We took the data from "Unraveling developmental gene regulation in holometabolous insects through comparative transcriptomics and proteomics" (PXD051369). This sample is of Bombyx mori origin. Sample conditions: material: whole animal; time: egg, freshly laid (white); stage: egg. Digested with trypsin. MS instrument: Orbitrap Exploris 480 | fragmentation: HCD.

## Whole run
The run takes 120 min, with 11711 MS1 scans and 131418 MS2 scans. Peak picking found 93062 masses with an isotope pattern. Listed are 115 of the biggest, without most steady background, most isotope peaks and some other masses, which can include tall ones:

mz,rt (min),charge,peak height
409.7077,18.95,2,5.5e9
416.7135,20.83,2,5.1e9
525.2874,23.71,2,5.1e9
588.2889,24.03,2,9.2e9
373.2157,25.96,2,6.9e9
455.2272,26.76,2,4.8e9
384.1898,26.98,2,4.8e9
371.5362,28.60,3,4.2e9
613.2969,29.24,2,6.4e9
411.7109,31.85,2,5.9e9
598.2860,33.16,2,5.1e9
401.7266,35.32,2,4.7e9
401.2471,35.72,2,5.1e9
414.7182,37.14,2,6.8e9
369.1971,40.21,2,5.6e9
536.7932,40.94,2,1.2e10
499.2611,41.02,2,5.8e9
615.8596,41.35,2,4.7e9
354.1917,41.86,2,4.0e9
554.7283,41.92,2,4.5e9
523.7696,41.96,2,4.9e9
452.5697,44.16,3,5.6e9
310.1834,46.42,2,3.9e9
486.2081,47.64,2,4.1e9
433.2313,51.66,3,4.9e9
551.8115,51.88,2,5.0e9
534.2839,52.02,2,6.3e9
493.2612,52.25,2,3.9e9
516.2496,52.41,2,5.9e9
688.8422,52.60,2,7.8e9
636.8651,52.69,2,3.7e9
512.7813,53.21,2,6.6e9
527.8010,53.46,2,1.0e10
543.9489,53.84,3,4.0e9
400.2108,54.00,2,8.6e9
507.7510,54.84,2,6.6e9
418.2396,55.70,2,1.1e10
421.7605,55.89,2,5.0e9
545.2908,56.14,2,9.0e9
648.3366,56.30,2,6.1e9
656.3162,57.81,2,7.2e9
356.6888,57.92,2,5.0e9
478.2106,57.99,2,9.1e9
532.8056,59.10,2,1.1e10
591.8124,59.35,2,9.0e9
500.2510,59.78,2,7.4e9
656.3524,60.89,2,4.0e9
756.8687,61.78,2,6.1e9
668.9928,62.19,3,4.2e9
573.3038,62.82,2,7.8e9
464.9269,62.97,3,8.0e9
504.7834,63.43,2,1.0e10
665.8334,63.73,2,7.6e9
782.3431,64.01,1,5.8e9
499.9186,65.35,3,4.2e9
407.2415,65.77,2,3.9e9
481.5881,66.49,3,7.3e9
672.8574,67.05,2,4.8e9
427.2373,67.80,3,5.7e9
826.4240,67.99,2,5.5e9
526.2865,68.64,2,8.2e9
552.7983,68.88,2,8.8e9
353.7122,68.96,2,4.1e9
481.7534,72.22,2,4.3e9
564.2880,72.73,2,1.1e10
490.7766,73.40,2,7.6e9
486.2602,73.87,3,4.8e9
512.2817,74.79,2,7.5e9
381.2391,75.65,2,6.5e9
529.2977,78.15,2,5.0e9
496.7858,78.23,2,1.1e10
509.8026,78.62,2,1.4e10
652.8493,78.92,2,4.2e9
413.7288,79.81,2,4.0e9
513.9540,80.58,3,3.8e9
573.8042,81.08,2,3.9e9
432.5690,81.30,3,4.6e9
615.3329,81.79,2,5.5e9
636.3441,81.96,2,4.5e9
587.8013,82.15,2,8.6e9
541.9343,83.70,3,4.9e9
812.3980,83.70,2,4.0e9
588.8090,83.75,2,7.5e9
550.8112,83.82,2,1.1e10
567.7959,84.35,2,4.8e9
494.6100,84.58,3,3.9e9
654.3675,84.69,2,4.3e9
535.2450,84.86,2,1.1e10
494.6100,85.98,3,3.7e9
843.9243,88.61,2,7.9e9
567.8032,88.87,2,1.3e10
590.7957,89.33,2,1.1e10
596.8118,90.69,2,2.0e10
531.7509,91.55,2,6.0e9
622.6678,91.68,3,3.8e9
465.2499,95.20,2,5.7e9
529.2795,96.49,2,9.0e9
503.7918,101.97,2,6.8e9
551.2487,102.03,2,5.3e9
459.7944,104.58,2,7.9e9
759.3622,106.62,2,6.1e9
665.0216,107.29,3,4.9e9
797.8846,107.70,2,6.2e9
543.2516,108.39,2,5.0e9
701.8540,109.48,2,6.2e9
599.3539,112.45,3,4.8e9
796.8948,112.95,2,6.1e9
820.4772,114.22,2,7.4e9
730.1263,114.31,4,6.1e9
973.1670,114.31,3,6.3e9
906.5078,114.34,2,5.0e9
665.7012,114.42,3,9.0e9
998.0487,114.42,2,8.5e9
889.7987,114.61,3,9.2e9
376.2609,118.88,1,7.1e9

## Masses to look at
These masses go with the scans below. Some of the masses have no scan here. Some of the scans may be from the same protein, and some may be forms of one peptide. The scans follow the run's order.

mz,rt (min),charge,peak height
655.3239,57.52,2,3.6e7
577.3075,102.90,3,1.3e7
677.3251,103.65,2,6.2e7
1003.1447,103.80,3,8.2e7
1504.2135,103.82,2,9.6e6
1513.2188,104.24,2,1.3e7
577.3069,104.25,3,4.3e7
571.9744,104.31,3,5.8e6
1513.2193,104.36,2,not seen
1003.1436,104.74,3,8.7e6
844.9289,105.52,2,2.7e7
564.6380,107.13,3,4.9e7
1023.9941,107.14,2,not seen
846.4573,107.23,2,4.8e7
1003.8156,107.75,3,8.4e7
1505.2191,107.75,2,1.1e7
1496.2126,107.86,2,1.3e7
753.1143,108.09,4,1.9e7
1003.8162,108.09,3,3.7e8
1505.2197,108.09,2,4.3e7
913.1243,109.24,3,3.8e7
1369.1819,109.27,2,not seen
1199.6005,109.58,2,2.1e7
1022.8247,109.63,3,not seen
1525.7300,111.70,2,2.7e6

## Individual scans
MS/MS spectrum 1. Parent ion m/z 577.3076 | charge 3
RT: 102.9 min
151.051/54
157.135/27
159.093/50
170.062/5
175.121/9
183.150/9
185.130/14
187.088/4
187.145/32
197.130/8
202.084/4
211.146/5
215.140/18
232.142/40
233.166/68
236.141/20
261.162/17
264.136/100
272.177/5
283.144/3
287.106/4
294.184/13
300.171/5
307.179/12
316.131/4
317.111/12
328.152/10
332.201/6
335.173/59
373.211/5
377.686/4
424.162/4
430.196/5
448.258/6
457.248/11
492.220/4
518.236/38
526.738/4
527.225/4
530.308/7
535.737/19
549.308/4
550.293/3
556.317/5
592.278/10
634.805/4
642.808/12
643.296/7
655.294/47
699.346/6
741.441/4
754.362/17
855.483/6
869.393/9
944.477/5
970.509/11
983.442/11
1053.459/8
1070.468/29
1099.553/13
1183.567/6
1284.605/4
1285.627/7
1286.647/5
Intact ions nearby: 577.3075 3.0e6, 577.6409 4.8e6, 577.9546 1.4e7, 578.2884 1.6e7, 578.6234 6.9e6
Shortlist: {"FIALWENNK[Carboxymethyl]VYFK": 0.70}
Source protein: a variant or close relative of Low molecular mass lipoprotein 3 (LP3, Q00802), if the peptide is right
Labelled peaks: 233.166 -> a2; 159.093 -> W immonium; 261.162 -> b2; 1099.553 -> y8; 294.184 -> y2; 970.509 -> y7; 457.248 -> y3; 1285.627 -> y9; 332.201 -> b3; 556.317 -> y4; 634.805 -> y9-NH3++

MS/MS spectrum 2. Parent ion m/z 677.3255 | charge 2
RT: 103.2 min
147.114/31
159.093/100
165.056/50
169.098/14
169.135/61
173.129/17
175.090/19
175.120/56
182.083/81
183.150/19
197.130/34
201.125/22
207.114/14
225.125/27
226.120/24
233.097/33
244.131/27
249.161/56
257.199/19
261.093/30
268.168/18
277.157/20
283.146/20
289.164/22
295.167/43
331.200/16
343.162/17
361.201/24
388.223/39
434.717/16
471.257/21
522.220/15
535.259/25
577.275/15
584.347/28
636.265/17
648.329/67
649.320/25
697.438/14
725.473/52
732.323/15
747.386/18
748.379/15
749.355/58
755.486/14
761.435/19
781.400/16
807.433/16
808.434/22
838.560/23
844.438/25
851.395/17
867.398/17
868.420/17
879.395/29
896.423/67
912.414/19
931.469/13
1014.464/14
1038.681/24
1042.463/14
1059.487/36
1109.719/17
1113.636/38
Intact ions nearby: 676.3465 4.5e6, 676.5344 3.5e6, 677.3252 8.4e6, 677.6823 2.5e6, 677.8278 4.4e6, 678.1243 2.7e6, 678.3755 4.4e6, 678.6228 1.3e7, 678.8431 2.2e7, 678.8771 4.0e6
Shortlist: {"YDKDNLFYIY": 0.99}
Source protein: a variant or close relative of Low molecular mass lipoprotein 3 (LP3, Q00802)
Labelled peaks: 182.083 -> y1; 896.423 -> b7; 749.355 -> b6; 295.167 -> y2; 1059.487 -> b8; 879.395 -> b7-NH3; 471.257 -> internal KDNL; 277.157 -> y2-H2O; 343.162 -> internal DNL; 636.265 -> b5; 522.220 -> b4; 732.323 -> b6-NH3; 1042.463 -> b8-NH3

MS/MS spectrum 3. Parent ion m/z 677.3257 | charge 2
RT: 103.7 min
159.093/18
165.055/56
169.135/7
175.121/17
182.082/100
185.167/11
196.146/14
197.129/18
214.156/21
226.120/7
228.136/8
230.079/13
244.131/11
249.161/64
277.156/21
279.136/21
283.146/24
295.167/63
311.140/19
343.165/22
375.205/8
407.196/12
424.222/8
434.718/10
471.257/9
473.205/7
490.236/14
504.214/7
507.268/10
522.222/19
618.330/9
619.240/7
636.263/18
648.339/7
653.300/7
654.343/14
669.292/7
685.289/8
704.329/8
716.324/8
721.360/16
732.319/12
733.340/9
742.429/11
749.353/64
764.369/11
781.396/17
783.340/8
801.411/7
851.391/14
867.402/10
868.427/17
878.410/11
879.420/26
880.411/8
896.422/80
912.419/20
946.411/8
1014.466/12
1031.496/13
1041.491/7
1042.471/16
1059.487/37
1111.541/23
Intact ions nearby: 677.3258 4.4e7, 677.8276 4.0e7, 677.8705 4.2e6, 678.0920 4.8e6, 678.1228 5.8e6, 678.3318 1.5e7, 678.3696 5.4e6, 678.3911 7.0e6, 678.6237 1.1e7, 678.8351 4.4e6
Same precursor as scan 2. The peaks in common include scan 2's b4, b5, b6, b7, b8, y1 and y2.
Shortlist: {"YDKDNLFYIY": 0.99}
Source protein: a variant or close relative of Low molecular mass lipoprotein 3 (LP3, Q00802)
Labelled peaks: 182.082 -> y1; 896.422 -> b7; 749.353 -> b6; 295.167 -> y2; 1059.487 -> b8; 343.165 -> internal DNL; 277.156 -> y2-H2O; 522.222 -> b4; 636.263 -> b5; 868.427 -> a7; 721.360 -> a6; 490.236 -> internal DNLF; 1031.496 -> a8; 732.319 -> b6-NH3; 407.196 -> b3; 878.410 -> b7-H2O; 471.257 -> internal KDNL; 375.205 -> internal NLF; 619.240 -> b5-NH3; 504.214 -> b4-H2O; 473.205 -> internal DKDN

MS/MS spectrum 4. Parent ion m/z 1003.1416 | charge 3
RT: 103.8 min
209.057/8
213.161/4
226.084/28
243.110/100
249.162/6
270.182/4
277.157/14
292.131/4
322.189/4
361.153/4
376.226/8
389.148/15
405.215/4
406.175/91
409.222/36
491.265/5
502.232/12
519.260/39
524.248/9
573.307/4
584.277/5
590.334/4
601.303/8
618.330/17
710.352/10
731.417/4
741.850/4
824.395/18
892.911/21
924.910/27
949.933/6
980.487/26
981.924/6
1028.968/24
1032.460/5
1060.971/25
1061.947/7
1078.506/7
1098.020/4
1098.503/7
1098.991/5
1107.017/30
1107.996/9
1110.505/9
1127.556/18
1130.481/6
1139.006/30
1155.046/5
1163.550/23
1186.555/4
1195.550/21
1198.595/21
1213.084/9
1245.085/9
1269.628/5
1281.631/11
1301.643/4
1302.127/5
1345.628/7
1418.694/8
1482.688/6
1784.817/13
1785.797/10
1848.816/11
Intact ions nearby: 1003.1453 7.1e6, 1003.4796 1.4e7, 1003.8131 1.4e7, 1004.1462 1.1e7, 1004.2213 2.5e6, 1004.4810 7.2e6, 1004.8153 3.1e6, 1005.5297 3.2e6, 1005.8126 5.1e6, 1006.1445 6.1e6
Shortlist: {"NQYLVLGVGTNPN[Ammonia-loss]GDHM[Oxidation]AFGVNSVDSFR": 0.70}
Source protein: a variant or close relative of Low molecular mass lipoprotein 3 (LP3, Q00802), if the peptide is right
Labelled peaks: 243.110 -> b2; 406.175 -> b3; 519.260 -> b4; 409.222 -> y3; 1139.006 -> y22++; 1107.017 -> y22-CH4SO++; 226.084 -> b2-NH3; 924.910 -> y17++; 980.487 -> y9; 1060.971 -> y20++; 1028.968 -> y20-CH4SO++; 1163.550 -> y23-CH4SO++; 1198.595 -> y11; 892.911 -> y17-CH4SO++; 1195.550 -> y23++; 824.395 -> y7; 1127.556 -> y10; 618.330 -> b5; 389.148 -> b3-NH3; 277.157 -> internal YL; 1784.817 -> y17-CH4SO; 502.232 -> b4-NH3; 1848.816 -> y17; 1281.631 -> y12-CH4SO; 710.352 -> y6; 524.248 -> y4; 1213.084 -> y24-CH4SO++; 1245.085 -> y24++; 1110.505 -> y21++; 601.303 -> b5-NH3; 376.226 -> internal YLV; 1418.694 -> y13-CH4SO; 1345.628 -> y12; 1078.506 -> y21-CH4SO++; 249.162 -> internal YL-CO; 981.924 -> y18++; 1482.688 -> y13; 949.933 -> y18-CH4SO++; 1032.460 -> y19++; 491.265 -> a4; 1269.628 -> y25-CH4SO++; 270.182 -> internal VLG; 213.161 -> internal LV; 1301.643 -> y25++; 590.334 -> a5; 731.417 -> b6; 292.131 -> internal QY; 322.189 -> y2; 741.850 -> y13++; 1186.555 -> y23-H2O++; 405.215 -> internal QYL

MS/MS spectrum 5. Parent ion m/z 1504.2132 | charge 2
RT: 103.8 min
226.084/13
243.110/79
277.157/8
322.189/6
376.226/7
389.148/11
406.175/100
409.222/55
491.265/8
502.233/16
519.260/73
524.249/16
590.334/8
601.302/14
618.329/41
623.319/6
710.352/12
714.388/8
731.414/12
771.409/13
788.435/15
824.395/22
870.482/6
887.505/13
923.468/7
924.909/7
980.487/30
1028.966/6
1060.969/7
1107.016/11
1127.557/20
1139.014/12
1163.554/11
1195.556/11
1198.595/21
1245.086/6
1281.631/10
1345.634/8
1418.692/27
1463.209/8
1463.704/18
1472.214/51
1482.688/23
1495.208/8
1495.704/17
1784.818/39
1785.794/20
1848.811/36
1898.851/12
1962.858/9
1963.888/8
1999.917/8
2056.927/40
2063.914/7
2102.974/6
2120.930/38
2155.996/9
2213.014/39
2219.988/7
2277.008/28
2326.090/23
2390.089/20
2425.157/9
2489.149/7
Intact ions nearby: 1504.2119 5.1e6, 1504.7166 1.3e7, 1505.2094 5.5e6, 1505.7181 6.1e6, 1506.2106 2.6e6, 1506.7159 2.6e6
Shortlist: {"NQYLVLGVGTNPN[Ammonia-loss]GDHM[Oxidation]AFGVNSVDSFR": 0.70}
Source protein: a variant or close relative of Low molecular mass lipoprotein 3 (LP3, Q00802), if the peptide is right
Labelled peaks: 406.175 -> b3; 243.110 -> b2; 519.260 -> b4; 409.222 -> y3; 1472.214 -> parent-CH4SO++; 618.329 -> b5; 2056.927 -> y20-CH4SO; 1784.818 -> y17-CH4SO; 2213.014 -> y22-CH4SO; 2120.930 -> y20; 1848.811 -> y17; 980.487 -> y9; 2277.008 -> y22; 1418.692 -> y13-CH4SO; 2326.090 -> y23-CH4SO; 1482.688 -> y13; 824.395 -> y7; 1198.595 -> y11; 1127.557 -> y10; 2390.089 -> y23; 1495.704 -> parent-NH3++; 502.233 -> b4-NH3; 524.249 -> y4; 788.435 -> b7; 601.302 -> b5-NH3; 887.505 -> b8; 226.084 -> b2-NH3; 771.409 -> b7-NH3; 710.352 -> y6; 1139.014 -> y22++; 731.414 -> b6; 1898.851 -> y18-CH4SO; 389.148 -> b3-NH3; 1195.556 -> y23++; 1163.554 -> y23-CH4SO++; 1107.016 -> y22-CH4SO++; 1281.631 -> y12-CH4SO; 2155.996 -> y21-CH4SO; 1962.858 -> y18; 2425.157 -> y24-CH4SO; 590.334 -> a5; 1345.634 -> y12; 714.388 -> b6-NH3; 277.157 -> internal YL; 491.265 -> a4; 1495.208 -> parent-H2O++; 2219.988 -> y21; 2489.149 -> y24; 376.226 -> internal YLV; 924.909 -> y17++; 2063.914 -> y19; 1060.969 -> y20++; 923.468 -> y8; 1028.966 -> y20-CH4SO++; 870.482 -> b8-NH3; 1245.086 -> y24++; 322.189 -> y2; 623.319 -> y5

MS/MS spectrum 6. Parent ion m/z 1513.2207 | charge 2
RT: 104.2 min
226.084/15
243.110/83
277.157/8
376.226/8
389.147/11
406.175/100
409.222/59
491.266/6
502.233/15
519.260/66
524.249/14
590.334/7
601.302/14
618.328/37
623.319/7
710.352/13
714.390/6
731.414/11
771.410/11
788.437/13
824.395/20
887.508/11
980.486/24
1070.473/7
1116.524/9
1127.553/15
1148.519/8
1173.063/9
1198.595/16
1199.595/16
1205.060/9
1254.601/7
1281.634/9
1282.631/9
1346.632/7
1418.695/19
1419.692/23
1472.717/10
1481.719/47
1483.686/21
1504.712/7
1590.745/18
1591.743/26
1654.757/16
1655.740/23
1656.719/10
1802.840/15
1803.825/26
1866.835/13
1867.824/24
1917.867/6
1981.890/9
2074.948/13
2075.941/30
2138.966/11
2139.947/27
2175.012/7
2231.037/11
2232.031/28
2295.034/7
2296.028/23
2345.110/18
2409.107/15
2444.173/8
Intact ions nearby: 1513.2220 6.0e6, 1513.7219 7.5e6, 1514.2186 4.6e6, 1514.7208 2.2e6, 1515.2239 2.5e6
Shortlist: {"NQYLVLGVGTNPN[Deamidated]GDHM[Oxidation]AFGVNSVDSFR": 0.55}
Source protein: a variant or close relative of Low molecular mass lipoprotein 3 (LP3, Q00802), if the peptide is right
Labelled peaks: 406.175 -> b3; 243.110 -> b2; 519.260 -> b4; 409.222 -> y3; 618.328 -> b5; 2075.941 -> y20-CH4SO 13C; 2232.031 -> y22-CH4SO 13C; 1591.743 -> y15-CH4SO 13C; 1867.824 -> y17 13C; 980.486 -> y9; 1419.692 -> y13-CH4SO 13C; 824.395 -> y7; 1418.695 -> y13-CH4SO; 1590.745 -> y15-CH4SO; 1199.595 -> y11 13C; 1198.595 -> y11; 226.084 -> b2-NH3; 502.233 -> b4-NH3; 1127.553 -> y10; 524.249 -> y4; 601.302 -> b5-NH3; 2074.948 -> y20-CH4SO; 788.437 -> b7; 1866.835 -> y17; 710.352 -> y6; 389.147 -> b3-NH3; 731.414 -> b6; 887.508 -> b8; 771.410 -> b7-NH3; 2231.037 -> y22-CH4SO; 1282.631 -> y12-CH4SO 13C; 1281.634 -> y12-CH4SO; 277.157 -> internal YL; 376.226 -> internal YLV; 2295.034 -> y22; 1504.712 -> parent-NH3++; 590.334 -> a5; 623.319 -> y5; 714.390 -> b6-NH3; 491.266 -> a4

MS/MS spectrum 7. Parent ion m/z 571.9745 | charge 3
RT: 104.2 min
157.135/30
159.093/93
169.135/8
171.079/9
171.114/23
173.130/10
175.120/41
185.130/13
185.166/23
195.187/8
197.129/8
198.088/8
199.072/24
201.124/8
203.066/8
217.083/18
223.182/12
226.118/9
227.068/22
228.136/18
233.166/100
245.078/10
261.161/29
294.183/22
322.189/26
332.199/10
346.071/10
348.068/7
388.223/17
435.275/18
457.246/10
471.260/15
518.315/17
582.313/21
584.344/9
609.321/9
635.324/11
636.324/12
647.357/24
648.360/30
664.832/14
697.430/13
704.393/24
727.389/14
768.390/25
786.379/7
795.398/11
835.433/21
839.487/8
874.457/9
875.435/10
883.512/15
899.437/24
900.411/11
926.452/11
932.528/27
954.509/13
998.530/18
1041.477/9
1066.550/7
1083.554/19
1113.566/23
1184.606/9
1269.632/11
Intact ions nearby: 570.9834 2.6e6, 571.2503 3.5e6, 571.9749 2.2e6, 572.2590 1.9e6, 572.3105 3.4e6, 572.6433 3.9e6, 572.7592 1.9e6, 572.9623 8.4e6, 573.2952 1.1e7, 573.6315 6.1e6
Shortlist: {"FIALWENNK[Acetyl]VYFK": 0.80}
Source protein: a variant or close relative of Low molecular mass lipoprotein 3 (LP3, Q00802), if the peptide is right
Labelled peaks: 233.166 -> a2; 159.093 -> W immonium; 261.161 -> b2; 294.183 -> y2; 1083.554 -> y8; 727.389 -> y11++; 954.509 -> y7; 635.324 -> y9++; 1269.632 -> y9; 332.199 -> b3; 457.246 -> y3; 874.457 -> b7

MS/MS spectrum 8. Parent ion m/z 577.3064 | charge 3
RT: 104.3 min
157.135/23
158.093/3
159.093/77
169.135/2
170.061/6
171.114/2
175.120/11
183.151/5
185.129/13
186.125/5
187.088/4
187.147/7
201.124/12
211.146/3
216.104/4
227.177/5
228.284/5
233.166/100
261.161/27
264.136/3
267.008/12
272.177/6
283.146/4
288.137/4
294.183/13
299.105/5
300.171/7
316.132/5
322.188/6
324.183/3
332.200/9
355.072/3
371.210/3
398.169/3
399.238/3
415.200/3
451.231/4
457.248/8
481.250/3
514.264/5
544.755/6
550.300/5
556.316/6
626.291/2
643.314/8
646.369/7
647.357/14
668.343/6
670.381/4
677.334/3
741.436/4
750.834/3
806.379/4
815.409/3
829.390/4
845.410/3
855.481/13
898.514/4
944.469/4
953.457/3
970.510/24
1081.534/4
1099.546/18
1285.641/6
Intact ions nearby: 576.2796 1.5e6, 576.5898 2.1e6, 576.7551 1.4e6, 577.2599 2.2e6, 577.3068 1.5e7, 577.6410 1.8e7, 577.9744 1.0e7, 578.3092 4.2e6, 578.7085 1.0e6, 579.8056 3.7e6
Shortlist: {"FIALWENNK[Carboxymethyl]VYFK": 0.70}
Source protein: a variant or close relative of Low molecular mass lipoprotein 3 (LP3, Q00802), if the peptide is right
Labelled peaks: 233.166 -> a2; 159.093 -> W immonium; 261.161 -> b2; 970.510 -> y7; 157.135 -> internal IA-CO; 1099.546 -> y8; 294.183 -> y2; 185.129 -> internal IA; 332.200 -> b3; 457.248 -> y3; 643.314 -> y9++; 300.171 -> internal LW; 272.177 -> internal LW-CO; 1285.641 -> y9; 556.316 -> y4; 316.132 -> internal WE; 514.264 -> internal NNK[Carboxymethyl]V; 288.137 -> internal WE-CO; 1081.534 -> y8-H2O; 371.210 -> internal ALW; 415.200 -> internal NNK[Carboxymethyl]

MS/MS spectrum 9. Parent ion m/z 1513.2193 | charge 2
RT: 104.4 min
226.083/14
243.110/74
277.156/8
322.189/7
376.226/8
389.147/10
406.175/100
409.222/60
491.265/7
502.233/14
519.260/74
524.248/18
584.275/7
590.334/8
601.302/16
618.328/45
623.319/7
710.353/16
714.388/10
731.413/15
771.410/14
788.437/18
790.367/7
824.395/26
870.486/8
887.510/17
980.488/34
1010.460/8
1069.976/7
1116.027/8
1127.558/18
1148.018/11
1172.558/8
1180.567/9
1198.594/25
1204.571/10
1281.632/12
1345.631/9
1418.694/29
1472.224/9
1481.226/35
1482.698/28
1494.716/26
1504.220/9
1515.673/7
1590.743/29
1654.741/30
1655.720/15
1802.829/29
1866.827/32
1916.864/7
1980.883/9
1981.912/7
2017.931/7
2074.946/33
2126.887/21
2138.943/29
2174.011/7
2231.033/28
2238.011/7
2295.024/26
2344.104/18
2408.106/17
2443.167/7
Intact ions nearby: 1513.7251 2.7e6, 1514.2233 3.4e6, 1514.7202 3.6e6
Shortlist: {"NQYLVLGVGTNPN[Deamidated]GDHM[Oxidation]AFGVNSVDSFR": 0.95}
Source protein: a variant or close relative of Low molecular mass lipoprotein 3 (LP3, Q00802)
Labelled peaks: 406.175 -> b3; 519.260 -> b4; 243.110 -> b2; 409.222 -> y3; 618.328 -> b5; 1481.226 -> parent-CH4SO++; 980.488 -> y9; 2074.946 -> y20-CH4SO; 1866.827 -> y17; 1654.741 -> y15; 1802.829 -> y17-CH4SO; 1418.694 -> y13-CH4SO; 2138.943 -> y20; 1590.743 -> y15-CH4SO; 2231.033 -> y22-CH4SO; 1482.698 -> y13; 2295.024 -> y22; 824.395 -> y7; 1198.594 -> y11; 1127.558 -> y10; 788.437 -> b7; 2344.104 -> y23-CH4SO; 524.248 -> y4; 887.510 -> b8; 2408.106 -> y23; 601.302 -> b5-NH3; 710.353 -> y6; 731.413 -> b6; 502.233 -> b4-NH3; 771.410 -> b7-NH3; 226.083 -> b2-NH3; 1281.632 -> y12-CH4SO; 1148.018 -> y22++; 389.147 -> b3-NH3; 1204.571 -> y23++; 714.388 -> b6-NH3; 1504.220 -> parent-H2O++; 1980.883 -> y18; 1345.631 -> y12; 870.486 -> b8-NH3; 1172.558 -> y23-CH4SO++; 590.334 -> a5; 277.156 -> internal YL; 376.226 -> internal YLV; 322.189 -> y2; 1916.864 -> y18-CH4SO; 491.265 -> a4; 2238.011 -> y21; 1069.976 -> y20++; 623.319 -> y5; 2174.011 -> y21-CH4SO

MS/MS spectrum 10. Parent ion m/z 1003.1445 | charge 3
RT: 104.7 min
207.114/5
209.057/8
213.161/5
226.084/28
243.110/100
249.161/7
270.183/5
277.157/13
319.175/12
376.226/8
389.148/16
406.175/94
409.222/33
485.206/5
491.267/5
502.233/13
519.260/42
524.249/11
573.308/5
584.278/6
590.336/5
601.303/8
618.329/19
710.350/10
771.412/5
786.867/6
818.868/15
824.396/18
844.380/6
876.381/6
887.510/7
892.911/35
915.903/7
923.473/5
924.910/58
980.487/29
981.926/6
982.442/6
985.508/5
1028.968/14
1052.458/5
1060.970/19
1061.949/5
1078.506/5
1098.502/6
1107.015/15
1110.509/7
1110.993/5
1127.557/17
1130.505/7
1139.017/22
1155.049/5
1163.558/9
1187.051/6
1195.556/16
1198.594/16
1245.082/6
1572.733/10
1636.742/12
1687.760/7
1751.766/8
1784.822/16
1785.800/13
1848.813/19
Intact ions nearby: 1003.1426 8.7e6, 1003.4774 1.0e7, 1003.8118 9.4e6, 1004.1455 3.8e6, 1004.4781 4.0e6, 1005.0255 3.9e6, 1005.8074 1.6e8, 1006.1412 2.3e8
Relative to scan 9, the neutral mass is about 18.01 Da lighter. Recurring here: that scan's b8, y3, y4, y6, y7, y9, y10 and y11. Moved by the same mass, divided by the ion's charge: scan 9's y17 to 1848.813, y20++ to 1060.970, y22++ to 1139.017, y23++ to 1195.556.
Shortlist: {"NQYLVLGVGTNPN[Ammonia-loss]GDHM[Oxidation]AFGVNSVDSFR": 0.65, "NQYLVLGVGTNPN[Ammonia-loss]GDH[Oxidation]MAFGVNSVDSFR": 0.05}
Source protein: a variant or close relative of Low molecular mass lipoprotein 3 (LP3, Q00802), if the peptide is right
Labelled peaks (first sequence): 243.110 -> b2; 406.175 -> b3; 924.910 -> y17++; 519.260 -> b4; 892.911 -> y17-CH4SO++; 409.222 -> y3; 980.487 -> y9; 226.084 -> b2-NH3; 1139.017 -> y22++; 618.329 -> b5; 1060.970 -> y20++; 1848.813 -> y17; 824.396 -> y7; 1127.557 -> y10; 1784.822 -> y17-CH4SO; 1198.594 -> y11; 389.148 -> b3-NH3; 1195.556 -> y23++; 818.868 -> y15-H2O++; 1107.015 -> y22-CH4SO++; 1028.968 -> y20-CH4SO++; 502.233 -> b4-NH3; 277.157 -> internal YL; 1636.742 -> y15-H2O; 524.249 -> y4; 710.350 -> y6; 1163.558 -> y23-CH4SO++; 601.303 -> b5-NH3; 1751.766 -> y16; 376.226 -> internal YLV; 1130.505 -> y22-NH3++; 915.903 -> y17-H2O++; 1110.509 -> y21++; 1687.760 -> y16-CH4SO; 249.161 -> internal YL-CO; 887.510 -> b8; 981.926 -> y18++; 1187.051 -> y23-NH3++; 876.381 -> y16++; 1245.082 -> y24++; 844.380 -> y16-CH4SO++; 213.161 -> internal LV; 1052.458 -> y20-NH3++; 923.473 -> y8; 491.267 -> a4; 590.336 -> a5; 270.183 -> internal VLG; 1078.506 -> y21-CH4SO++; 771.412 -> b7-NH3

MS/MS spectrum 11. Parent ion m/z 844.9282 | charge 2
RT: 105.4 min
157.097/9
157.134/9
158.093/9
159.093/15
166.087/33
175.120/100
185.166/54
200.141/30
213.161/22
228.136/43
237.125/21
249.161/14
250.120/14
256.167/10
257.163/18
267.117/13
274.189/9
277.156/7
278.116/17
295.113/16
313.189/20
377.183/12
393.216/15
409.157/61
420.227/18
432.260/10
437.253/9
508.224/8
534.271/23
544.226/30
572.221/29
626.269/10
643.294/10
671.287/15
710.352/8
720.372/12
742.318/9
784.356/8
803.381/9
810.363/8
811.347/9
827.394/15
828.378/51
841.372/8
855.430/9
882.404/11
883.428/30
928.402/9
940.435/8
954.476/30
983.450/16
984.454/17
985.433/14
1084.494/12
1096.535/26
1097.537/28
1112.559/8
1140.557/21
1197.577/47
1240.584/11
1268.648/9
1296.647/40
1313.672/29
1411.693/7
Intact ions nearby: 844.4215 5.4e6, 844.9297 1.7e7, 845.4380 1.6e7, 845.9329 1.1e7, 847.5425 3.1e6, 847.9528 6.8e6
Shortlist: {"VIGSPEHYAWGVK[Formyl]AF": 0.90}
Source protein: a variant or close relative of Low molecular mass lipoprotein 3 (LP3, Q00802)
Labelled peaks: 185.166 -> a2; 1197.577 -> b11; 1296.647 -> b12; 166.087 -> y1; 954.476 -> b9; 883.428 -> b8; 213.161 -> b2; 237.125 -> y2; 1140.557 -> b10; 313.189 -> internal GVK[Formyl]; 393.216 -> y3; 159.093 -> W immonium; 720.372 -> b7; 1268.648 -> a12; 1112.559 -> a10

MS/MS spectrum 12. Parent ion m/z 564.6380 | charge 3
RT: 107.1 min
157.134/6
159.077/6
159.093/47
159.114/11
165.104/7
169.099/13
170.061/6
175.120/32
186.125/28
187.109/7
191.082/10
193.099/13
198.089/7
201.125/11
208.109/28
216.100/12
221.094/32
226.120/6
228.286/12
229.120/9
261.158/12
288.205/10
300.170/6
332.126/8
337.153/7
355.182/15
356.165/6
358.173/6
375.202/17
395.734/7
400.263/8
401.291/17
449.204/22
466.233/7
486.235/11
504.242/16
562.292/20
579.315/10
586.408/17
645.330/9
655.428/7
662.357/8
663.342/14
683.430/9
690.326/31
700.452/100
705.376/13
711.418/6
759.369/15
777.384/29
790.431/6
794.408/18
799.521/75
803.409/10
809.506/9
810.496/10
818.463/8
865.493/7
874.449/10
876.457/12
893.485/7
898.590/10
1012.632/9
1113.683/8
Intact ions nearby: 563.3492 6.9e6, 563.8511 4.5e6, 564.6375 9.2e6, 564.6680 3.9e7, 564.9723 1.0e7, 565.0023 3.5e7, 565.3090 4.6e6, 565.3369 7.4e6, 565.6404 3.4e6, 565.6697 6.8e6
Shortlist: {"VSWK[Carbamidomethyl]FIALWENNK": 0.65, "[Carbamidomethyl]-VSWKFIALWENNK": 0.10}
Source protein: a variant or close relative of Low molecular mass lipoprotein 3 (LP3, Q00802), if the peptide is right
Labelled peaks (first sequence): 159.093 -> W immonium; 690.326 -> y5; 375.202 -> y3; 504.242 -> y4; 355.182 -> b3-H2O; 169.099 -> b2-H2O; 705.376 -> b5; 261.158 -> y2; 486.235 -> y4-H2O; 159.114 -> a2; 803.409 -> y6; 874.449 -> y7; 818.463 -> b6; 187.109 -> b2; 337.153 -> y5-NH3++; 358.173 -> y3-NH3

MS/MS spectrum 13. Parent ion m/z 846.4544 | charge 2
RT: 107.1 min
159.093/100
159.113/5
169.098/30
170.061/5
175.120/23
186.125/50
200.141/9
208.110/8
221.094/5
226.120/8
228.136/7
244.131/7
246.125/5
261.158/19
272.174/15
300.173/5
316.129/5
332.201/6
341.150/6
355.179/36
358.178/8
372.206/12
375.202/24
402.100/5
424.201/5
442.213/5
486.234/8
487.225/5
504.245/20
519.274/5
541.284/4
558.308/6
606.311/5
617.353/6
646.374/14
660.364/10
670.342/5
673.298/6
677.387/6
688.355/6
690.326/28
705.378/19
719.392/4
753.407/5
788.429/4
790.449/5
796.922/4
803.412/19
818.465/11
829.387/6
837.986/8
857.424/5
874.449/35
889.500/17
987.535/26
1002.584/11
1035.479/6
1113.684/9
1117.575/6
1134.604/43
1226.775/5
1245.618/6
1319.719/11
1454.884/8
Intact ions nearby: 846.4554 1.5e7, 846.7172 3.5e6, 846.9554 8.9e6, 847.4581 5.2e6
Shortlist: {"VSWK[Carbamidomethyl]FIALWENNK": 0.90}
Source protein: a variant or close relative of Low molecular mass lipoprotein 3 (LP3, Q00802)
Labelled peaks: 159.093 -> W immonium; 1134.604 -> y9; 355.179 -> b3-H2O; 874.449 -> y7; 169.098 -> b2-H2O; 690.326 -> y5; 987.535 -> y8; 375.202 -> y3; 504.245 -> y4; 261.158 -> y2; 803.412 -> y6; 705.378 -> b5; 889.500 -> b7; 372.206 -> internal WK[Carbamidomethyl]; 818.465 -> b6; 1319.719 -> y10; 1002.584 -> b8; 660.364 -> y10++; 358.178 -> y3-NH3; 486.234 -> y4-H2O; 244.131 -> y2-NH3; 688.355 -> b5-NH3; 558.308 -> b4; 673.298 -> y5-NH3; 332.201 -> internal FIA; 1117.575 -> y9-NH3; 677.387 -> a5; 606.311 -> internal SWK[Carbamidomethyl]F; 857.424 -> y7-NH3; 519.274 -> internal WK[Carbamidomethyl]F; 753.407 -> y11++; 159.113 -> a2; 300.173 -> internal LW; 796.922 -> y12++; 541.284 -> b4-NH3

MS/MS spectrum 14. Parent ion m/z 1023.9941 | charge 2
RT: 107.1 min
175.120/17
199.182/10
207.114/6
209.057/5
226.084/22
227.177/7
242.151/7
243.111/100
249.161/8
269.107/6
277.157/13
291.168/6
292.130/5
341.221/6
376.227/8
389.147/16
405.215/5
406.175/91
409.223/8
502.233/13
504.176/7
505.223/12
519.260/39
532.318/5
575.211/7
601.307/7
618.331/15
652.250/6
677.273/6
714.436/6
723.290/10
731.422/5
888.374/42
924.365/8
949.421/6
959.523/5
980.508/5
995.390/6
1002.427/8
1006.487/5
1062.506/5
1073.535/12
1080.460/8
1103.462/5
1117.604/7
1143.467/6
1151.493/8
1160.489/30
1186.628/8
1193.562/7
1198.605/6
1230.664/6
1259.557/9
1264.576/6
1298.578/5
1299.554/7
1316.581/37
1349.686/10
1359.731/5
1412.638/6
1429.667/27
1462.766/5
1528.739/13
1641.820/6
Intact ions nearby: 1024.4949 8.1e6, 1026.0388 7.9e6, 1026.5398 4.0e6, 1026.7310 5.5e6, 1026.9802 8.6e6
Against scan 9, the neutral mass is about 978.45 Da lighter. Recurring here: that scan's b2, b3, b4, b5 and b6. Shifted by that mass: that scan's y17 to 888.374 (y8 here), y18 to 1002.427 (y9 here), y20 to 1160.489 (y11 here), y21 to 1259.557 (y12 here), y22 to 1316.581 (y13 here).
Shortlist: {"NQYLVLGVGTNPNGDHMAF": 0.99}
Source protein: a variant or close relative of Low molecular mass lipoprotein 3 (LP3, Q00802)
Labelled peaks: 243.111 -> b2; 406.175 -> b3; 888.374 -> y8; 519.260 -> b4; 1316.581 -> y13; 1160.489 -> y11; 1429.667 -> y14; 226.084 -> b2-NH3; 389.147 -> b3-NH3; 618.331 -> b5; 1528.739 -> y15; 502.233 -> b4-NH3; 277.157 -> internal YL; 505.223 -> y4; 1259.557 -> y12; 1002.427 -> y9; 249.161 -> internal YL-CO; 376.227 -> internal YLV; 1299.554 -> y13-NH3; 601.307 -> b5-NH3; 677.273 -> y6; 269.107 -> internal HM; 1412.638 -> y14-NH3; 1143.467 -> y11-NH3; 1641.820 -> y16; 405.215 -> internal QYL; 1103.462 -> y10; 292.130 -> internal QY; 1298.578 -> y13-H2O; 731.422 -> b6

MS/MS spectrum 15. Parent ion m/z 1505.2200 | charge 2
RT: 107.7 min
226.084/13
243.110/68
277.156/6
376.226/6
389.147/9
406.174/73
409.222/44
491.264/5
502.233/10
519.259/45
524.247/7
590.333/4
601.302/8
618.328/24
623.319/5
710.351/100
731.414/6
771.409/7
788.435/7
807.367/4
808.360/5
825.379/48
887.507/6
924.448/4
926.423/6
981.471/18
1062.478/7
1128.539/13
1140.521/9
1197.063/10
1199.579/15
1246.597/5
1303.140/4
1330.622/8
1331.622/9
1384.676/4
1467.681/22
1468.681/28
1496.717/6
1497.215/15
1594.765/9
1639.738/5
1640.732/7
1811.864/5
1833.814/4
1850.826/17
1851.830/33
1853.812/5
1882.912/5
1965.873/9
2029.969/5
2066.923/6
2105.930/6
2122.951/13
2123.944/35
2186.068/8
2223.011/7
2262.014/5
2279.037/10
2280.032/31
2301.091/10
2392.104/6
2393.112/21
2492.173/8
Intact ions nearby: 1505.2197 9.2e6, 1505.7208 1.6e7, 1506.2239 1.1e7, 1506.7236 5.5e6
Against scan 9, this peptide measures about 16.00 Da lighter. The peaks in common include scan 9's b5, b6, b7, b8, y3, y4, y5 and y6. Shifted by that mass: scan 9's y17 to 1850.826, y20 to 2122.951, y22 to 2279.037, y23 to 2392.104.
Shortlist: {"NQYLVLGVGTNPNGDHMAFGVN[Deamidated]SVDSFR": 0.99}
Source protein: a variant or close relative of Low molecular mass lipoprotein 3 (LP3, Q00802)
Labelled peaks: 710.351 -> y6; 406.174 -> b3; 243.110 -> b2; 825.379 -> y7; 519.259 -> b4; 409.222 -> y3; 1851.830 -> y17 13C; 1468.681 -> y13 13C; 618.328 -> b5; 1467.681 -> y13; 981.471 -> y9; 1850.826 -> y17; 1497.215 -> parent-NH3++ 13C; 1199.579 -> y11; 226.084 -> b2-NH3; 1128.539 -> y10; 2122.951 -> y20; 502.233 -> b4-NH3; 2279.037 -> y22; 389.147 -> b3-NH3; 1331.622 -> y12 13C; 601.302 -> b5-NH3; 1330.622 -> y12; 788.435 -> b7; 1640.732 -> y15 13C; 771.409 -> b7-NH3; 524.247 -> y4; 1496.717 -> parent-NH3++; 731.414 -> b6; 887.507 -> b8; 277.156 -> internal YL; 2392.104 -> y23; 2105.930 -> y20-NH3; 376.226 -> internal YLV; 1639.738 -> y15; 2262.014 -> y22-NH3; 808.360 -> y7-NH3; 623.319 -> y5; 491.264 -> a4; 807.367 -> y7-H2O; 1833.814 -> y17-NH3; 924.448 -> y8; 590.333 -> a5

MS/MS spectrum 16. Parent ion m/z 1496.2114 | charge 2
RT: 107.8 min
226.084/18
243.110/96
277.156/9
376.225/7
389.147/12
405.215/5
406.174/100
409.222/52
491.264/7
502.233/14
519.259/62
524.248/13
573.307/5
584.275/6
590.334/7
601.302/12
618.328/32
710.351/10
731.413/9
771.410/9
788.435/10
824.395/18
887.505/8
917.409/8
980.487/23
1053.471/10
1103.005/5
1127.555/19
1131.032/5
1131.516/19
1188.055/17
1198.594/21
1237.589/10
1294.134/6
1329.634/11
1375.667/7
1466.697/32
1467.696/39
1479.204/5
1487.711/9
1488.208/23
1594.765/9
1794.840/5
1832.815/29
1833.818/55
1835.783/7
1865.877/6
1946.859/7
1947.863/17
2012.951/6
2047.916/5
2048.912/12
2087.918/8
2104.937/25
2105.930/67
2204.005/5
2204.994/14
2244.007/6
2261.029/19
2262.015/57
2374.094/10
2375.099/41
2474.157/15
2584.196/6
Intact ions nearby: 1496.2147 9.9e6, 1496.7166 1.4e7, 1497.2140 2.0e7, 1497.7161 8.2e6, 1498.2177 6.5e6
Against scan 15, this peptide measures about 18.02 Da lighter. The peaks in common include scan 15's b4, b5, b6, b7, b8, y3, y4 and y6. Shifted by that mass: that scan's y17 to 1832.815, y20 to 2104.937, y22 to 2261.029, y23 to 2374.094.
Shortlist: {"NQYLVLGVGTNPN[Ammonia-loss]GDHMAFGVNSVDSFR": 0.65, "NQYLVLGVGTN[Ammonia-loss]PNGDHMAFGVNSVDSFR": 0.05}
Source protein: a variant or close relative of Low molecular mass lipoprotein 3 (LP3, Q00802), if the peptide is right
Labelled peaks (first sequence): 406.174 -> b3; 243.110 -> b2; 519.259 -> b4; 1833.818 -> y17 13C; 409.222 -> y3; 1467.696 -> y13 13C; 618.328 -> b5; 1466.697 -> y13; 1832.815 -> y17; 2104.937 -> y20; 980.487 -> y9; 1488.208 -> parent-NH3++ 13C; 1198.594 -> y11; 1127.555 -> y10; 2261.029 -> y22; 824.395 -> y7; 226.084 -> b2-NH3; 1947.863 -> y18 13C; 502.233 -> b4-NH3; 524.248 -> y4; 601.302 -> b5-NH3; 389.147 -> b3-NH3; 2048.912 -> y19 13C; 1329.634 -> y12; 2374.094 -> y23; 788.435 -> b7; 710.351 -> y6; 1487.711 -> parent-NH3++; 771.410 -> b7-NH3; 277.156 -> internal YL; 731.413 -> b6; 887.505 -> b8; 2087.918 -> y20-NH3; 1946.859 -> y18; 376.225 -> internal YLV; 590.334 -> a5; 491.264 -> a4; 2244.007 -> y22-NH3; 2047.916 -> y19; 2204.005 -> y21; 405.215 -> internal QYL

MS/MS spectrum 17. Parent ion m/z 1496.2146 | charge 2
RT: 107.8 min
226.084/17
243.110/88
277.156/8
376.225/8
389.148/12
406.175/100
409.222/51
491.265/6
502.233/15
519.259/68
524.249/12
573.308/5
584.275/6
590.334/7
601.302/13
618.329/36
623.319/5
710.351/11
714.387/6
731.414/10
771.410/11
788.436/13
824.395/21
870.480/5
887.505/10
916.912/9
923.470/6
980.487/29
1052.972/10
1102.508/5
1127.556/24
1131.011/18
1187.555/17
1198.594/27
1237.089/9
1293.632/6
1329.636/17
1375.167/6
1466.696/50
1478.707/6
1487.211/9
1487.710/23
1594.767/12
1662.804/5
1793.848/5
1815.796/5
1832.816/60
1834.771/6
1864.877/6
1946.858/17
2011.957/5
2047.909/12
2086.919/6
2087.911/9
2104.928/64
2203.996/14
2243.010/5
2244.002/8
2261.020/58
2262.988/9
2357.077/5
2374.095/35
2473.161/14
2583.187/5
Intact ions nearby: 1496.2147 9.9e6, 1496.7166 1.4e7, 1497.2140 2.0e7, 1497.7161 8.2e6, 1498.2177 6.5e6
Relative to scan 15, this peptide measures about 18.01 Da lighter. The peaks in common include scan 15's b5, b6, b7, b8, y3, y4, y5 and y6. Moved by the same mass: that scan's y17 to 1832.816, y20 to 2104.928, y22 to 2261.020, y23 to 2374.095.
Shortlist: {"NQYLVLGVGTNPN[Ammonia-loss]GDHMAFGVNSVDSFR": 0.70}
Source protein: a variant or close relative of Low molecular mass lipoprotein 3 (LP3, Q00802), if the peptide is right
Labelled peaks: 406.175 -> b3; 243.110 -> b2; 519.259 -> b4; 2104.928 -> y20; 1832.816 -> y17; 2261.020 -> y22; 409.222 -> y3; 1466.696 -> y13; 618.329 -> b5; 2374.095 -> y23; 980.487 -> y9; 1198.594 -> y11; 1127.556 -> y10; 1487.710 -> parent-NH3++; 824.395 -> y7; 1131.011 -> y22++; 1187.555 -> y23++; 1946.858 -> y18; 226.084 -> b2-NH3; 1329.636 -> y12; 502.233 -> b4-NH3; 2203.996 -> y21; 2473.161 -> y24; 601.302 -> b5-NH3; 788.436 -> b7; 524.249 -> y4; 2047.909 -> y19; 389.148 -> b3-NH3; 771.410 -> b7-NH3; 710.351 -> y6; 731.414 -> b6; 887.505 -> b8; 1052.972 -> y20++; 1487.211 -> parent-H2O++; 2087.911 -> y20-NH3; 916.912 -> y17++; 1237.089 -> y24++; 2244.002 -> y22-NH3; 277.156 -> internal YL; 376.225 -> internal YLV; 590.334 -> a5; 1293.632 -> y25++; 491.265 -> a4; 923.470 -> y8; 1375.167 -> y26++; 1864.877 -> b18; 714.387 -> b6-NH3; 2086.919 -> y20-H2O; 1793.848 -> b17; 2357.077 -> y23-NH3; 870.480 -> b8-NH3; 1102.508 -> y21++; 2011.957 -> b19; 2243.010 -> y22-H2O; 1815.796 -> y17-NH3; 1662.804 -> b16; 623.319 -> y5

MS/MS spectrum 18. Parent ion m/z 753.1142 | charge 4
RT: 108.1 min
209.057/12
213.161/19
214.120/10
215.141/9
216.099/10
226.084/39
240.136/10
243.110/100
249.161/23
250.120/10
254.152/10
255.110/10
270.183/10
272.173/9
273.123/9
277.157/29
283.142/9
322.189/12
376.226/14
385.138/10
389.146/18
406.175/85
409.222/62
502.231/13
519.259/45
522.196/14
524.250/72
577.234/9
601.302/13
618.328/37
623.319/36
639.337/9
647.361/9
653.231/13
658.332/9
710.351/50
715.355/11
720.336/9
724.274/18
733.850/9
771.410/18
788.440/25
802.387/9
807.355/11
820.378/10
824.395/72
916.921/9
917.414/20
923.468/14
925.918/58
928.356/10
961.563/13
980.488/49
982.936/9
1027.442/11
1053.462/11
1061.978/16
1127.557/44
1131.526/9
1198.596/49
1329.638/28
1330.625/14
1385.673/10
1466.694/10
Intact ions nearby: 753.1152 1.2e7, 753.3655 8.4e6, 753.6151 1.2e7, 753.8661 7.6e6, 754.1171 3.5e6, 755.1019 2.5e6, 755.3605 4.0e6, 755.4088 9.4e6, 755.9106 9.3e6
The same neutral mass as scan 15, at another charge and at about the same time. A modification may sit on another residue here, which would move the fragments between the two sites. Recurring here: that scan's b3, b4, b5, b7, y3, y4, y5 and y6.
Shortlist: {"NQYLVLGVGTNPN[Deamidated]GDHMAFGVNSVDSFR": 0.85}
Source protein: a variant or close relative of Low molecular mass lipoprotein 3 (LP3, Q00802)
Labelled peaks: 243.110 -> b2; 406.175 -> b3; 824.395 -> y7; 524.250 -> y4; 409.222 -> y3; 925.918 -> y17++; 710.351 -> y6; 980.488 -> y9; 1198.596 -> y11; 519.259 -> b4; 1127.557 -> y10; 226.084 -> b2-NH3; 618.328 -> b5; 623.319 -> y5; 277.157 -> internal YL; 1329.638 -> y12; 788.440 -> b7; 249.161 -> internal YL-CO; 213.161 -> internal LV; 771.410 -> b7-NH3; 389.146 -> b3-NH3; 1061.978 -> y20++; 522.196 -> internal PN[Deamidated]GDH; 923.468 -> y8; 376.226 -> internal YLV; 601.302 -> b5-NH3; 502.231 -> b4-NH3; 322.189 -> y2; 1053.462 -> y20-NH3++; 1466.694 -> y13; 255.110 -> internal GTN-H2O; 216.099 -> internal TN; 214.120 -> internal VN; 385.138 -> internal PN[Deamidated]GD; 270.183 -> internal VLG; 273.123 -> internal GTN; 733.850 -> y13++; 982.936 -> y18++

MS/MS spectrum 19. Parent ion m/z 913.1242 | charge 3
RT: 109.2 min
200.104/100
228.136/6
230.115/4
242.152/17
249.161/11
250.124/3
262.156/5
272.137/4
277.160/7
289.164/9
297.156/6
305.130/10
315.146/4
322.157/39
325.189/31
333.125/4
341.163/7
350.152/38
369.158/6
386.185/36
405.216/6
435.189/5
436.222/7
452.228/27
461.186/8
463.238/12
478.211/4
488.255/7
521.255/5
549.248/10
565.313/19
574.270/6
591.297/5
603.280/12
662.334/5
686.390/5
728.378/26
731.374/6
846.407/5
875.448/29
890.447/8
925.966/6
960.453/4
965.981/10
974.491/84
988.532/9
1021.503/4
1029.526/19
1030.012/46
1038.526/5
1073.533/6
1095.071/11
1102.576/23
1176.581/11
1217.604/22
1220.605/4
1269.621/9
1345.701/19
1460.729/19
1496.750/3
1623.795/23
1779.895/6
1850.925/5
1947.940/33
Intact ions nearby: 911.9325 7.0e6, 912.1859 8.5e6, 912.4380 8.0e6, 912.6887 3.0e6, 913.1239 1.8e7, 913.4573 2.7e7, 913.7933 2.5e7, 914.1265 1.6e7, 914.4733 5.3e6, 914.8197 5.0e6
Shortlist: {"AQWYLQPAK[Formyl]YDKDNLFYIYNR": 0.90}
Source protein: a variant or close relative of Low molecular mass lipoprotein 3 (LP3, Q00802)
Labelled peaks: 200.104 -> b2; 974.491 -> y15++; 1030.012 -> y16-NH3++; 322.157 -> internal WY-CO; 350.152 -> internal WY; 386.185 -> b3; 325.189 -> internal PAK[Formyl]; 875.448 -> y6; 452.228 -> y3; 728.378 -> y5; 1102.576 -> y8; 1623.795 -> y12; 1217.604 -> y9; 1345.701 -> y10; 1460.729 -> y11; 565.313 -> y4; 242.152 -> internal LQ; 463.238 -> internal WYL; 603.280 -> internal PAK[Formyl]YD; 1095.071 -> y17++; 549.248 -> b4; 965.981 -> y15-NH3++; 289.164 -> y2; 988.532 -> y7; 890.447 -> y13++; 488.255 -> internal PAK[Formyl]Y; 405.216 -> internal YLQ; 1779.895 -> y13; 731.374 -> internal PAK[Formyl]YDK; 228.136 -> internal AK[Formyl]; 925.966 -> y14++; 297.156 -> internal QPA; 369.158 -> b3-NH3; 662.334 -> b5; 521.255 -> a4; 1850.925 -> y14; 435.189 -> internal K[Formyl]YD; 591.297 -> internal QWYL; 1038.526 -> y16++; 315.146 -> internal QW; 272.137 -> y2-NH3; 478.211 -> internal QWY

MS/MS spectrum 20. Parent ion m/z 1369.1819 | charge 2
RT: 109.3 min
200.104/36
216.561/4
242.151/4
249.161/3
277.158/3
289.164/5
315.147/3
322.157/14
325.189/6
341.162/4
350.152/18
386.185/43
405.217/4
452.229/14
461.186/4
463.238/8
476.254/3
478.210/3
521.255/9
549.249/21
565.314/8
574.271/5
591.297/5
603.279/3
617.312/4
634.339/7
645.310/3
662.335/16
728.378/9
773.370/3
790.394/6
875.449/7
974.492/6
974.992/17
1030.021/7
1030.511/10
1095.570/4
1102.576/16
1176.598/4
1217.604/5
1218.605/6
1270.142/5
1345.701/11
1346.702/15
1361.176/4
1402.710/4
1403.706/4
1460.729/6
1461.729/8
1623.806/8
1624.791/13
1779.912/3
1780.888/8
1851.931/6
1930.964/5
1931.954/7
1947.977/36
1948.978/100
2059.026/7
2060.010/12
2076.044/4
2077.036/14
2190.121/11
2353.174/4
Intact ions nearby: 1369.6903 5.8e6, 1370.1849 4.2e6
Same neutral mass as scan 19, at another charge and at about the same time. Recurring here: scan 19's y5, y6, y8, y9, y10, y11, y12 and y15++.
Shortlist: {"AQWYLQPAK[Formyl]YDKDNLFYIYNR": 0.90}
Source protein: a variant or close relative of Low molecular mass lipoprotein 3 (LP3, Q00802)
Labelled peaks: 386.185 -> b3; 1947.977 -> y15; 200.104 -> b2; 549.249 -> b4; 350.152 -> internal WY; 662.335 -> b5; 1102.576 -> y8; 1346.702 -> y10 13C; 322.157 -> internal WY-CO; 452.229 -> y3; 1345.701 -> y10; 728.378 -> y5; 521.255 -> a4; 1461.729 -> y11 13C; 1623.806 -> y12; 565.314 -> y4; 463.238 -> internal WYL; 1931.954 -> y15-NH3 13C; 634.339 -> a5; 875.449 -> y6; 974.492 -> y15++; 325.189 -> internal PAK[Formyl]; 1460.729 -> y11; 1218.605 -> y9 13C; 790.394 -> b6; 289.164 -> y2; 1217.604 -> y9; 591.297 -> internal QWYL; 1930.964 -> y15-NH3; 405.217 -> internal YLQ; 2076.044 -> y16; 242.151 -> internal LQ; 1176.598 -> y18++; 277.158 -> internal YL; 603.279 -> internal PAK[Formyl]YD; 315.147 -> internal QW; 249.161 -> internal YL-CO; 645.310 -> b5-NH3; 478.210 -> internal QWY; 773.370 -> b6-NH3

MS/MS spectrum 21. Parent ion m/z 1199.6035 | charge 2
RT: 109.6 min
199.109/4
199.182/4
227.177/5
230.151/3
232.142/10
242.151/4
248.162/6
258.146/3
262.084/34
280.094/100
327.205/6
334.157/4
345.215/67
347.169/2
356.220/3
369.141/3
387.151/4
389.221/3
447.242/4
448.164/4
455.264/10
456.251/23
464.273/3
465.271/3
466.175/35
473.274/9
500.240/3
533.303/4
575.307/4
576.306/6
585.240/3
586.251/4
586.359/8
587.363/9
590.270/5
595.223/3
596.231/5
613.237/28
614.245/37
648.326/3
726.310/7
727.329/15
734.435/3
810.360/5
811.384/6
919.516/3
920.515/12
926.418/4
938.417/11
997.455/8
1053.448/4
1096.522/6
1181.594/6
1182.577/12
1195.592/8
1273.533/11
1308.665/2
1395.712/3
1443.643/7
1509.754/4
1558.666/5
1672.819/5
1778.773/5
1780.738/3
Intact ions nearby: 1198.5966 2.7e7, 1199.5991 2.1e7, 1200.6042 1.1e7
Shortlist: {"ILEEQLYNSIVVADYDSAVEK": 0.90}
Source protein: a variant or close relative of Low molecular mass lipoprotein 3 (LP3, Q00802)
Labelled peaks: 1195.592 -> y11; 997.455 -> y9; 1096.522 -> y10; 811.384 -> y7; 1672.819 -> y15; 227.177 -> b2; 1509.754 -> y14; 926.418 -> y8; 199.182 -> a2; 1395.712 -> y13; 258.146 -> y2-H2O; 648.326 -> y6; 356.220 -> b3

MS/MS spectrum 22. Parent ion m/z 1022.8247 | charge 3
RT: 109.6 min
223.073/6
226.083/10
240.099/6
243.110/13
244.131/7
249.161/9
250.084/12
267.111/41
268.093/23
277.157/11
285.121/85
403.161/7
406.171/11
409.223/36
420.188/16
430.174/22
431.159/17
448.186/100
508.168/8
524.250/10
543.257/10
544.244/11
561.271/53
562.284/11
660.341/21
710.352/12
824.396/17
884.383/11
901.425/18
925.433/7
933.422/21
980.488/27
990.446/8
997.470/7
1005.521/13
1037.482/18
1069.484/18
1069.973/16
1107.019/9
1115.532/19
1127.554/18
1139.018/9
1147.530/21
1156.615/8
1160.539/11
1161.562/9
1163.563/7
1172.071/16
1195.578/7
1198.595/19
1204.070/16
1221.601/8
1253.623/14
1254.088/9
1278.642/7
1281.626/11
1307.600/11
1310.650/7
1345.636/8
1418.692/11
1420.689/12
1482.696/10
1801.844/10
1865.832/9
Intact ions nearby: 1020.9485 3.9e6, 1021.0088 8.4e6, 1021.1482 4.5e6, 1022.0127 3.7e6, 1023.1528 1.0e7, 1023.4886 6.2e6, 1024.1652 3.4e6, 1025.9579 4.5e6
Against scan 9, this peptide measures about 41.03 Da heavier. Shared peaks include scan 9's y4, y6, y7, y9, y10, y11, y12 and y13.
Shortlist: {"[Acetyl]-NQYLVLGVGTNPNGDHM[Oxidation]AFGVNSVDSFR": 0.70}
Source protein: a variant or close relative of Low molecular mass lipoprotein 3 (LP3, Q00802), if the peptide is right
Labelled peaks: 448.186 -> b3; 285.121 -> b2; 561.271 -> b4; 267.111 -> b2-H2O; 409.223 -> y3; 980.488 -> y9; 268.093 -> b2-NH3; 430.174 -> b3-H2O; 660.341 -> b5; 933.422 -> y17++; 1147.530 -> y22++; 1115.532 -> y22-CH4SO++; 1198.595 -> y11; 901.425 -> y17-CH4SO++; 1069.484 -> y20++; 1127.554 -> y10; 1037.482 -> y20-CH4SO++; 824.396 -> y7; 431.159 -> b3-NH3; 420.188 -> a3; 1204.070 -> y23++; 1172.071 -> y23-CH4SO++; 710.352 -> y6; 277.157 -> internal YL; 1418.692 -> y13-CH4SO; 1281.626 -> y12-CH4SO; 544.244 -> b4-NH3; 543.257 -> b4-H2O; 1482.696 -> y13; 524.250 -> y4; 1801.844 -> y17-CH4SO; 249.161 -> internal YL-CO; 1865.832 -> y17; 1139.018 -> y22-NH3++; 990.446 -> y18++; 1345.636 -> y12

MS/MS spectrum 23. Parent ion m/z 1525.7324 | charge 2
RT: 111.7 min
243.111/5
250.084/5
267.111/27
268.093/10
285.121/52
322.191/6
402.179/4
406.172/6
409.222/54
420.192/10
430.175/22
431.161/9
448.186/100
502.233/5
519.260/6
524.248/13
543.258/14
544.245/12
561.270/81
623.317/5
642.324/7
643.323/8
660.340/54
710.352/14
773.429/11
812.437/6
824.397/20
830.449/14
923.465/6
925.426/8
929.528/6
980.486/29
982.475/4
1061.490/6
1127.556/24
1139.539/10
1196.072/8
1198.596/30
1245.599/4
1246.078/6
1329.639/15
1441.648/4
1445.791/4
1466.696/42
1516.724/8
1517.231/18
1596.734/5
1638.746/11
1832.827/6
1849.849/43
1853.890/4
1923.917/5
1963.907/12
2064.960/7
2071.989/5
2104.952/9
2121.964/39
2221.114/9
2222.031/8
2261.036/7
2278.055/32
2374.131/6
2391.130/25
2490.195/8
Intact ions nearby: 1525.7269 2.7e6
Relative to scan 18, the neutral mass is about 41.02 Da heavier. The peaks in common include scan 18's y6, y7, y8, y9, y10, y11, y12 and y13.
Shortlist: {"[Acetyl]-NQYLVLGVGTNPNGDHMAFGVNSVDSFR": 0.80}
Source protein: a variant or close relative of Low molecular mass lipoprotein 3 (LP3, Q00802), if the peptide is right
Labelled peaks: 448.186 -> b3; 561.270 -> b4; 660.340 -> b5; 409.222 -> y3; 285.121 -> b2; 1849.849 -> y17; 1466.696 -> y13; 2121.964 -> y20; 2278.055 -> y22; 1198.596 -> y11; 980.486 -> y9; 267.111 -> b2-H2O; 2391.130 -> y23; 1127.556 -> y10; 430.175 -> b3-H2O; 824.397 -> y7; 1517.231 -> parent-NH3++; 1329.639 -> y12; 710.352 -> y6; 830.449 -> b7; 543.258 -> b4-H2O; 524.248 -> y4; 1963.907 -> y18; 544.245 -> b4-NH3; 1638.746 -> y15; 773.429 -> b6; 268.093 -> b2-NH3; 1139.539 -> y22++; 420.192 -> a3; 431.161 -> b3-NH3; 925.426 -> y17++; 2490.195 -> y24; 1516.724 -> parent-H2O++; 1196.072 -> y23++; 2261.036 -> y22-NH3; 642.324 -> b5-H2O; 923.465 -> y8; 812.437 -> b7-H2O; 1061.490 -> y20++; 1832.827 -> y17-NH3; 322.191 -> y2; 2374.131 -> y23-NH3; 1923.917 -> b18; 623.317 -> y5; 1245.599 -> y24++

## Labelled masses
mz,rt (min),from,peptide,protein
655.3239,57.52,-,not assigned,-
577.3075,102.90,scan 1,FIALWENNK[Carboxymethyl]VYFK (uncertain),"a variant or close relative of LP3, if the peptide is right"
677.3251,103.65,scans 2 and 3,YDKDNLFYIY,a variant or close relative of LP3
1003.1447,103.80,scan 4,NQYLVLGVGTNPN[Ammonia-loss]GDHM[Oxidation]AFGVNSVDSFR (uncertain),"a variant or close relative of LP3, if the peptide is right"
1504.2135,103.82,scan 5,NQYLVLGVGTNPN[Ammonia-loss]GDHM[Oxidation]AFGVNSVDSFR (uncertain),"a variant or close relative of LP3, if the peptide is right"
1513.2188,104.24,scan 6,NQYLVLGVGTNPN[Deamidated]GDHM[Oxidation]AFGVNSVDSFR (uncertain),"a variant or close relative of LP3, if the peptide is right"
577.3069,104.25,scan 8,FIALWENNK[Carboxymethyl]VYFK (uncertain),"a variant or close relative of LP3, if the peptide is right"
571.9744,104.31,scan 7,FIALWENNK[Acetyl]VYFK (uncertain),"a variant or close relative of LP3, if the peptide is right"
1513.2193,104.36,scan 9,NQYLVLGVGTNPN[Deamidated]GDHM[Oxidation]AFGVNSVDSFR,a variant or close relative of LP3
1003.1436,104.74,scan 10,NQYLVLGVGTNPN[Ammonia-loss]GDHM[Oxidation]AFGVNSVDSFR (uncertain),"a variant or close relative of LP3, if the peptide is right"
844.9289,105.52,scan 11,VIGSPEHYAWGVK[Formyl]AF,a variant or close relative of LP3
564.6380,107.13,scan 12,VSWK[Carbamidomethyl]FIALWENNK (uncertain),"a variant or close relative of LP3, if the peptide is right"
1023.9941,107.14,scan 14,NQYLVLGVGTNPNGDHMAF,a variant or close relative of LP3
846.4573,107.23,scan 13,VSWK[Carbamidomethyl]FIALWENNK,a variant or close relative of LP3
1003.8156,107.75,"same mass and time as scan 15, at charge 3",NQYLVLGVGTNPNGDHMAFGVN[Deamidated]SVDSFR,a variant or close relative of LP3
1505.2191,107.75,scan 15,NQYLVLGVGTNPNGDHMAFGVN[Deamidated]SVDSFR,a variant or close relative of LP3
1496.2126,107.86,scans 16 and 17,NQYLVLGVGTNPN[Ammonia-loss]GDHMAFGVNSVDSFR (uncertain),"a variant or close relative of LP3, if the peptide is right"
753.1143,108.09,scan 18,NQYLVLGVGTNPN[Deamidated]GDHMAFGVNSVDSFR,a variant or close relative of LP3
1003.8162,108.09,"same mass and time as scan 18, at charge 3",NQYLVLGVGTNPN[Deamidated]GDHMAFGVNSVDSFR,a variant or close relative of LP3
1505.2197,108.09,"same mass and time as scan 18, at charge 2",NQYLVLGVGTNPN[Deamidated]GDHMAFGVNSVDSFR,a variant or close relative of LP3
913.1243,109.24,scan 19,AQWYLQPAK[Formyl]YDKDNLFYIYNR,a variant or close relative of LP3
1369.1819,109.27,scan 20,AQWYLQPAK[Formyl]YDKDNLFYIYNR,a variant or close relative of LP3
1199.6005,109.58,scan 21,ILEEQLYNSIVVADYDSAVEK,a variant or close relative of LP3
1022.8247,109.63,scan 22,[Acetyl]-NQYLVLGVGTNPNGDHM[Oxidation]AFGVNSVDSFR (uncertain),"a variant or close relative of LP3, if the peptide is right"
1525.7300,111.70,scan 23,[Acetyl]-NQYLVLGVGTNPNGDHMAFGVNSVDSFR (uncertain),"a variant or close relative of LP3, if the peptide is right"

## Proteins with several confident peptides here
- Scans 2, 3, 9, 11, 13, 14, 15, 18, 19, 20 and 21: 7 peptides of Low molecular mass lipoprotein 3 (LP3, Q00802) or of its close relatives. Scans 1, 4, 5, 6, 7, 8, 10, 12, 16, 17, 22 and 23 may belong here too.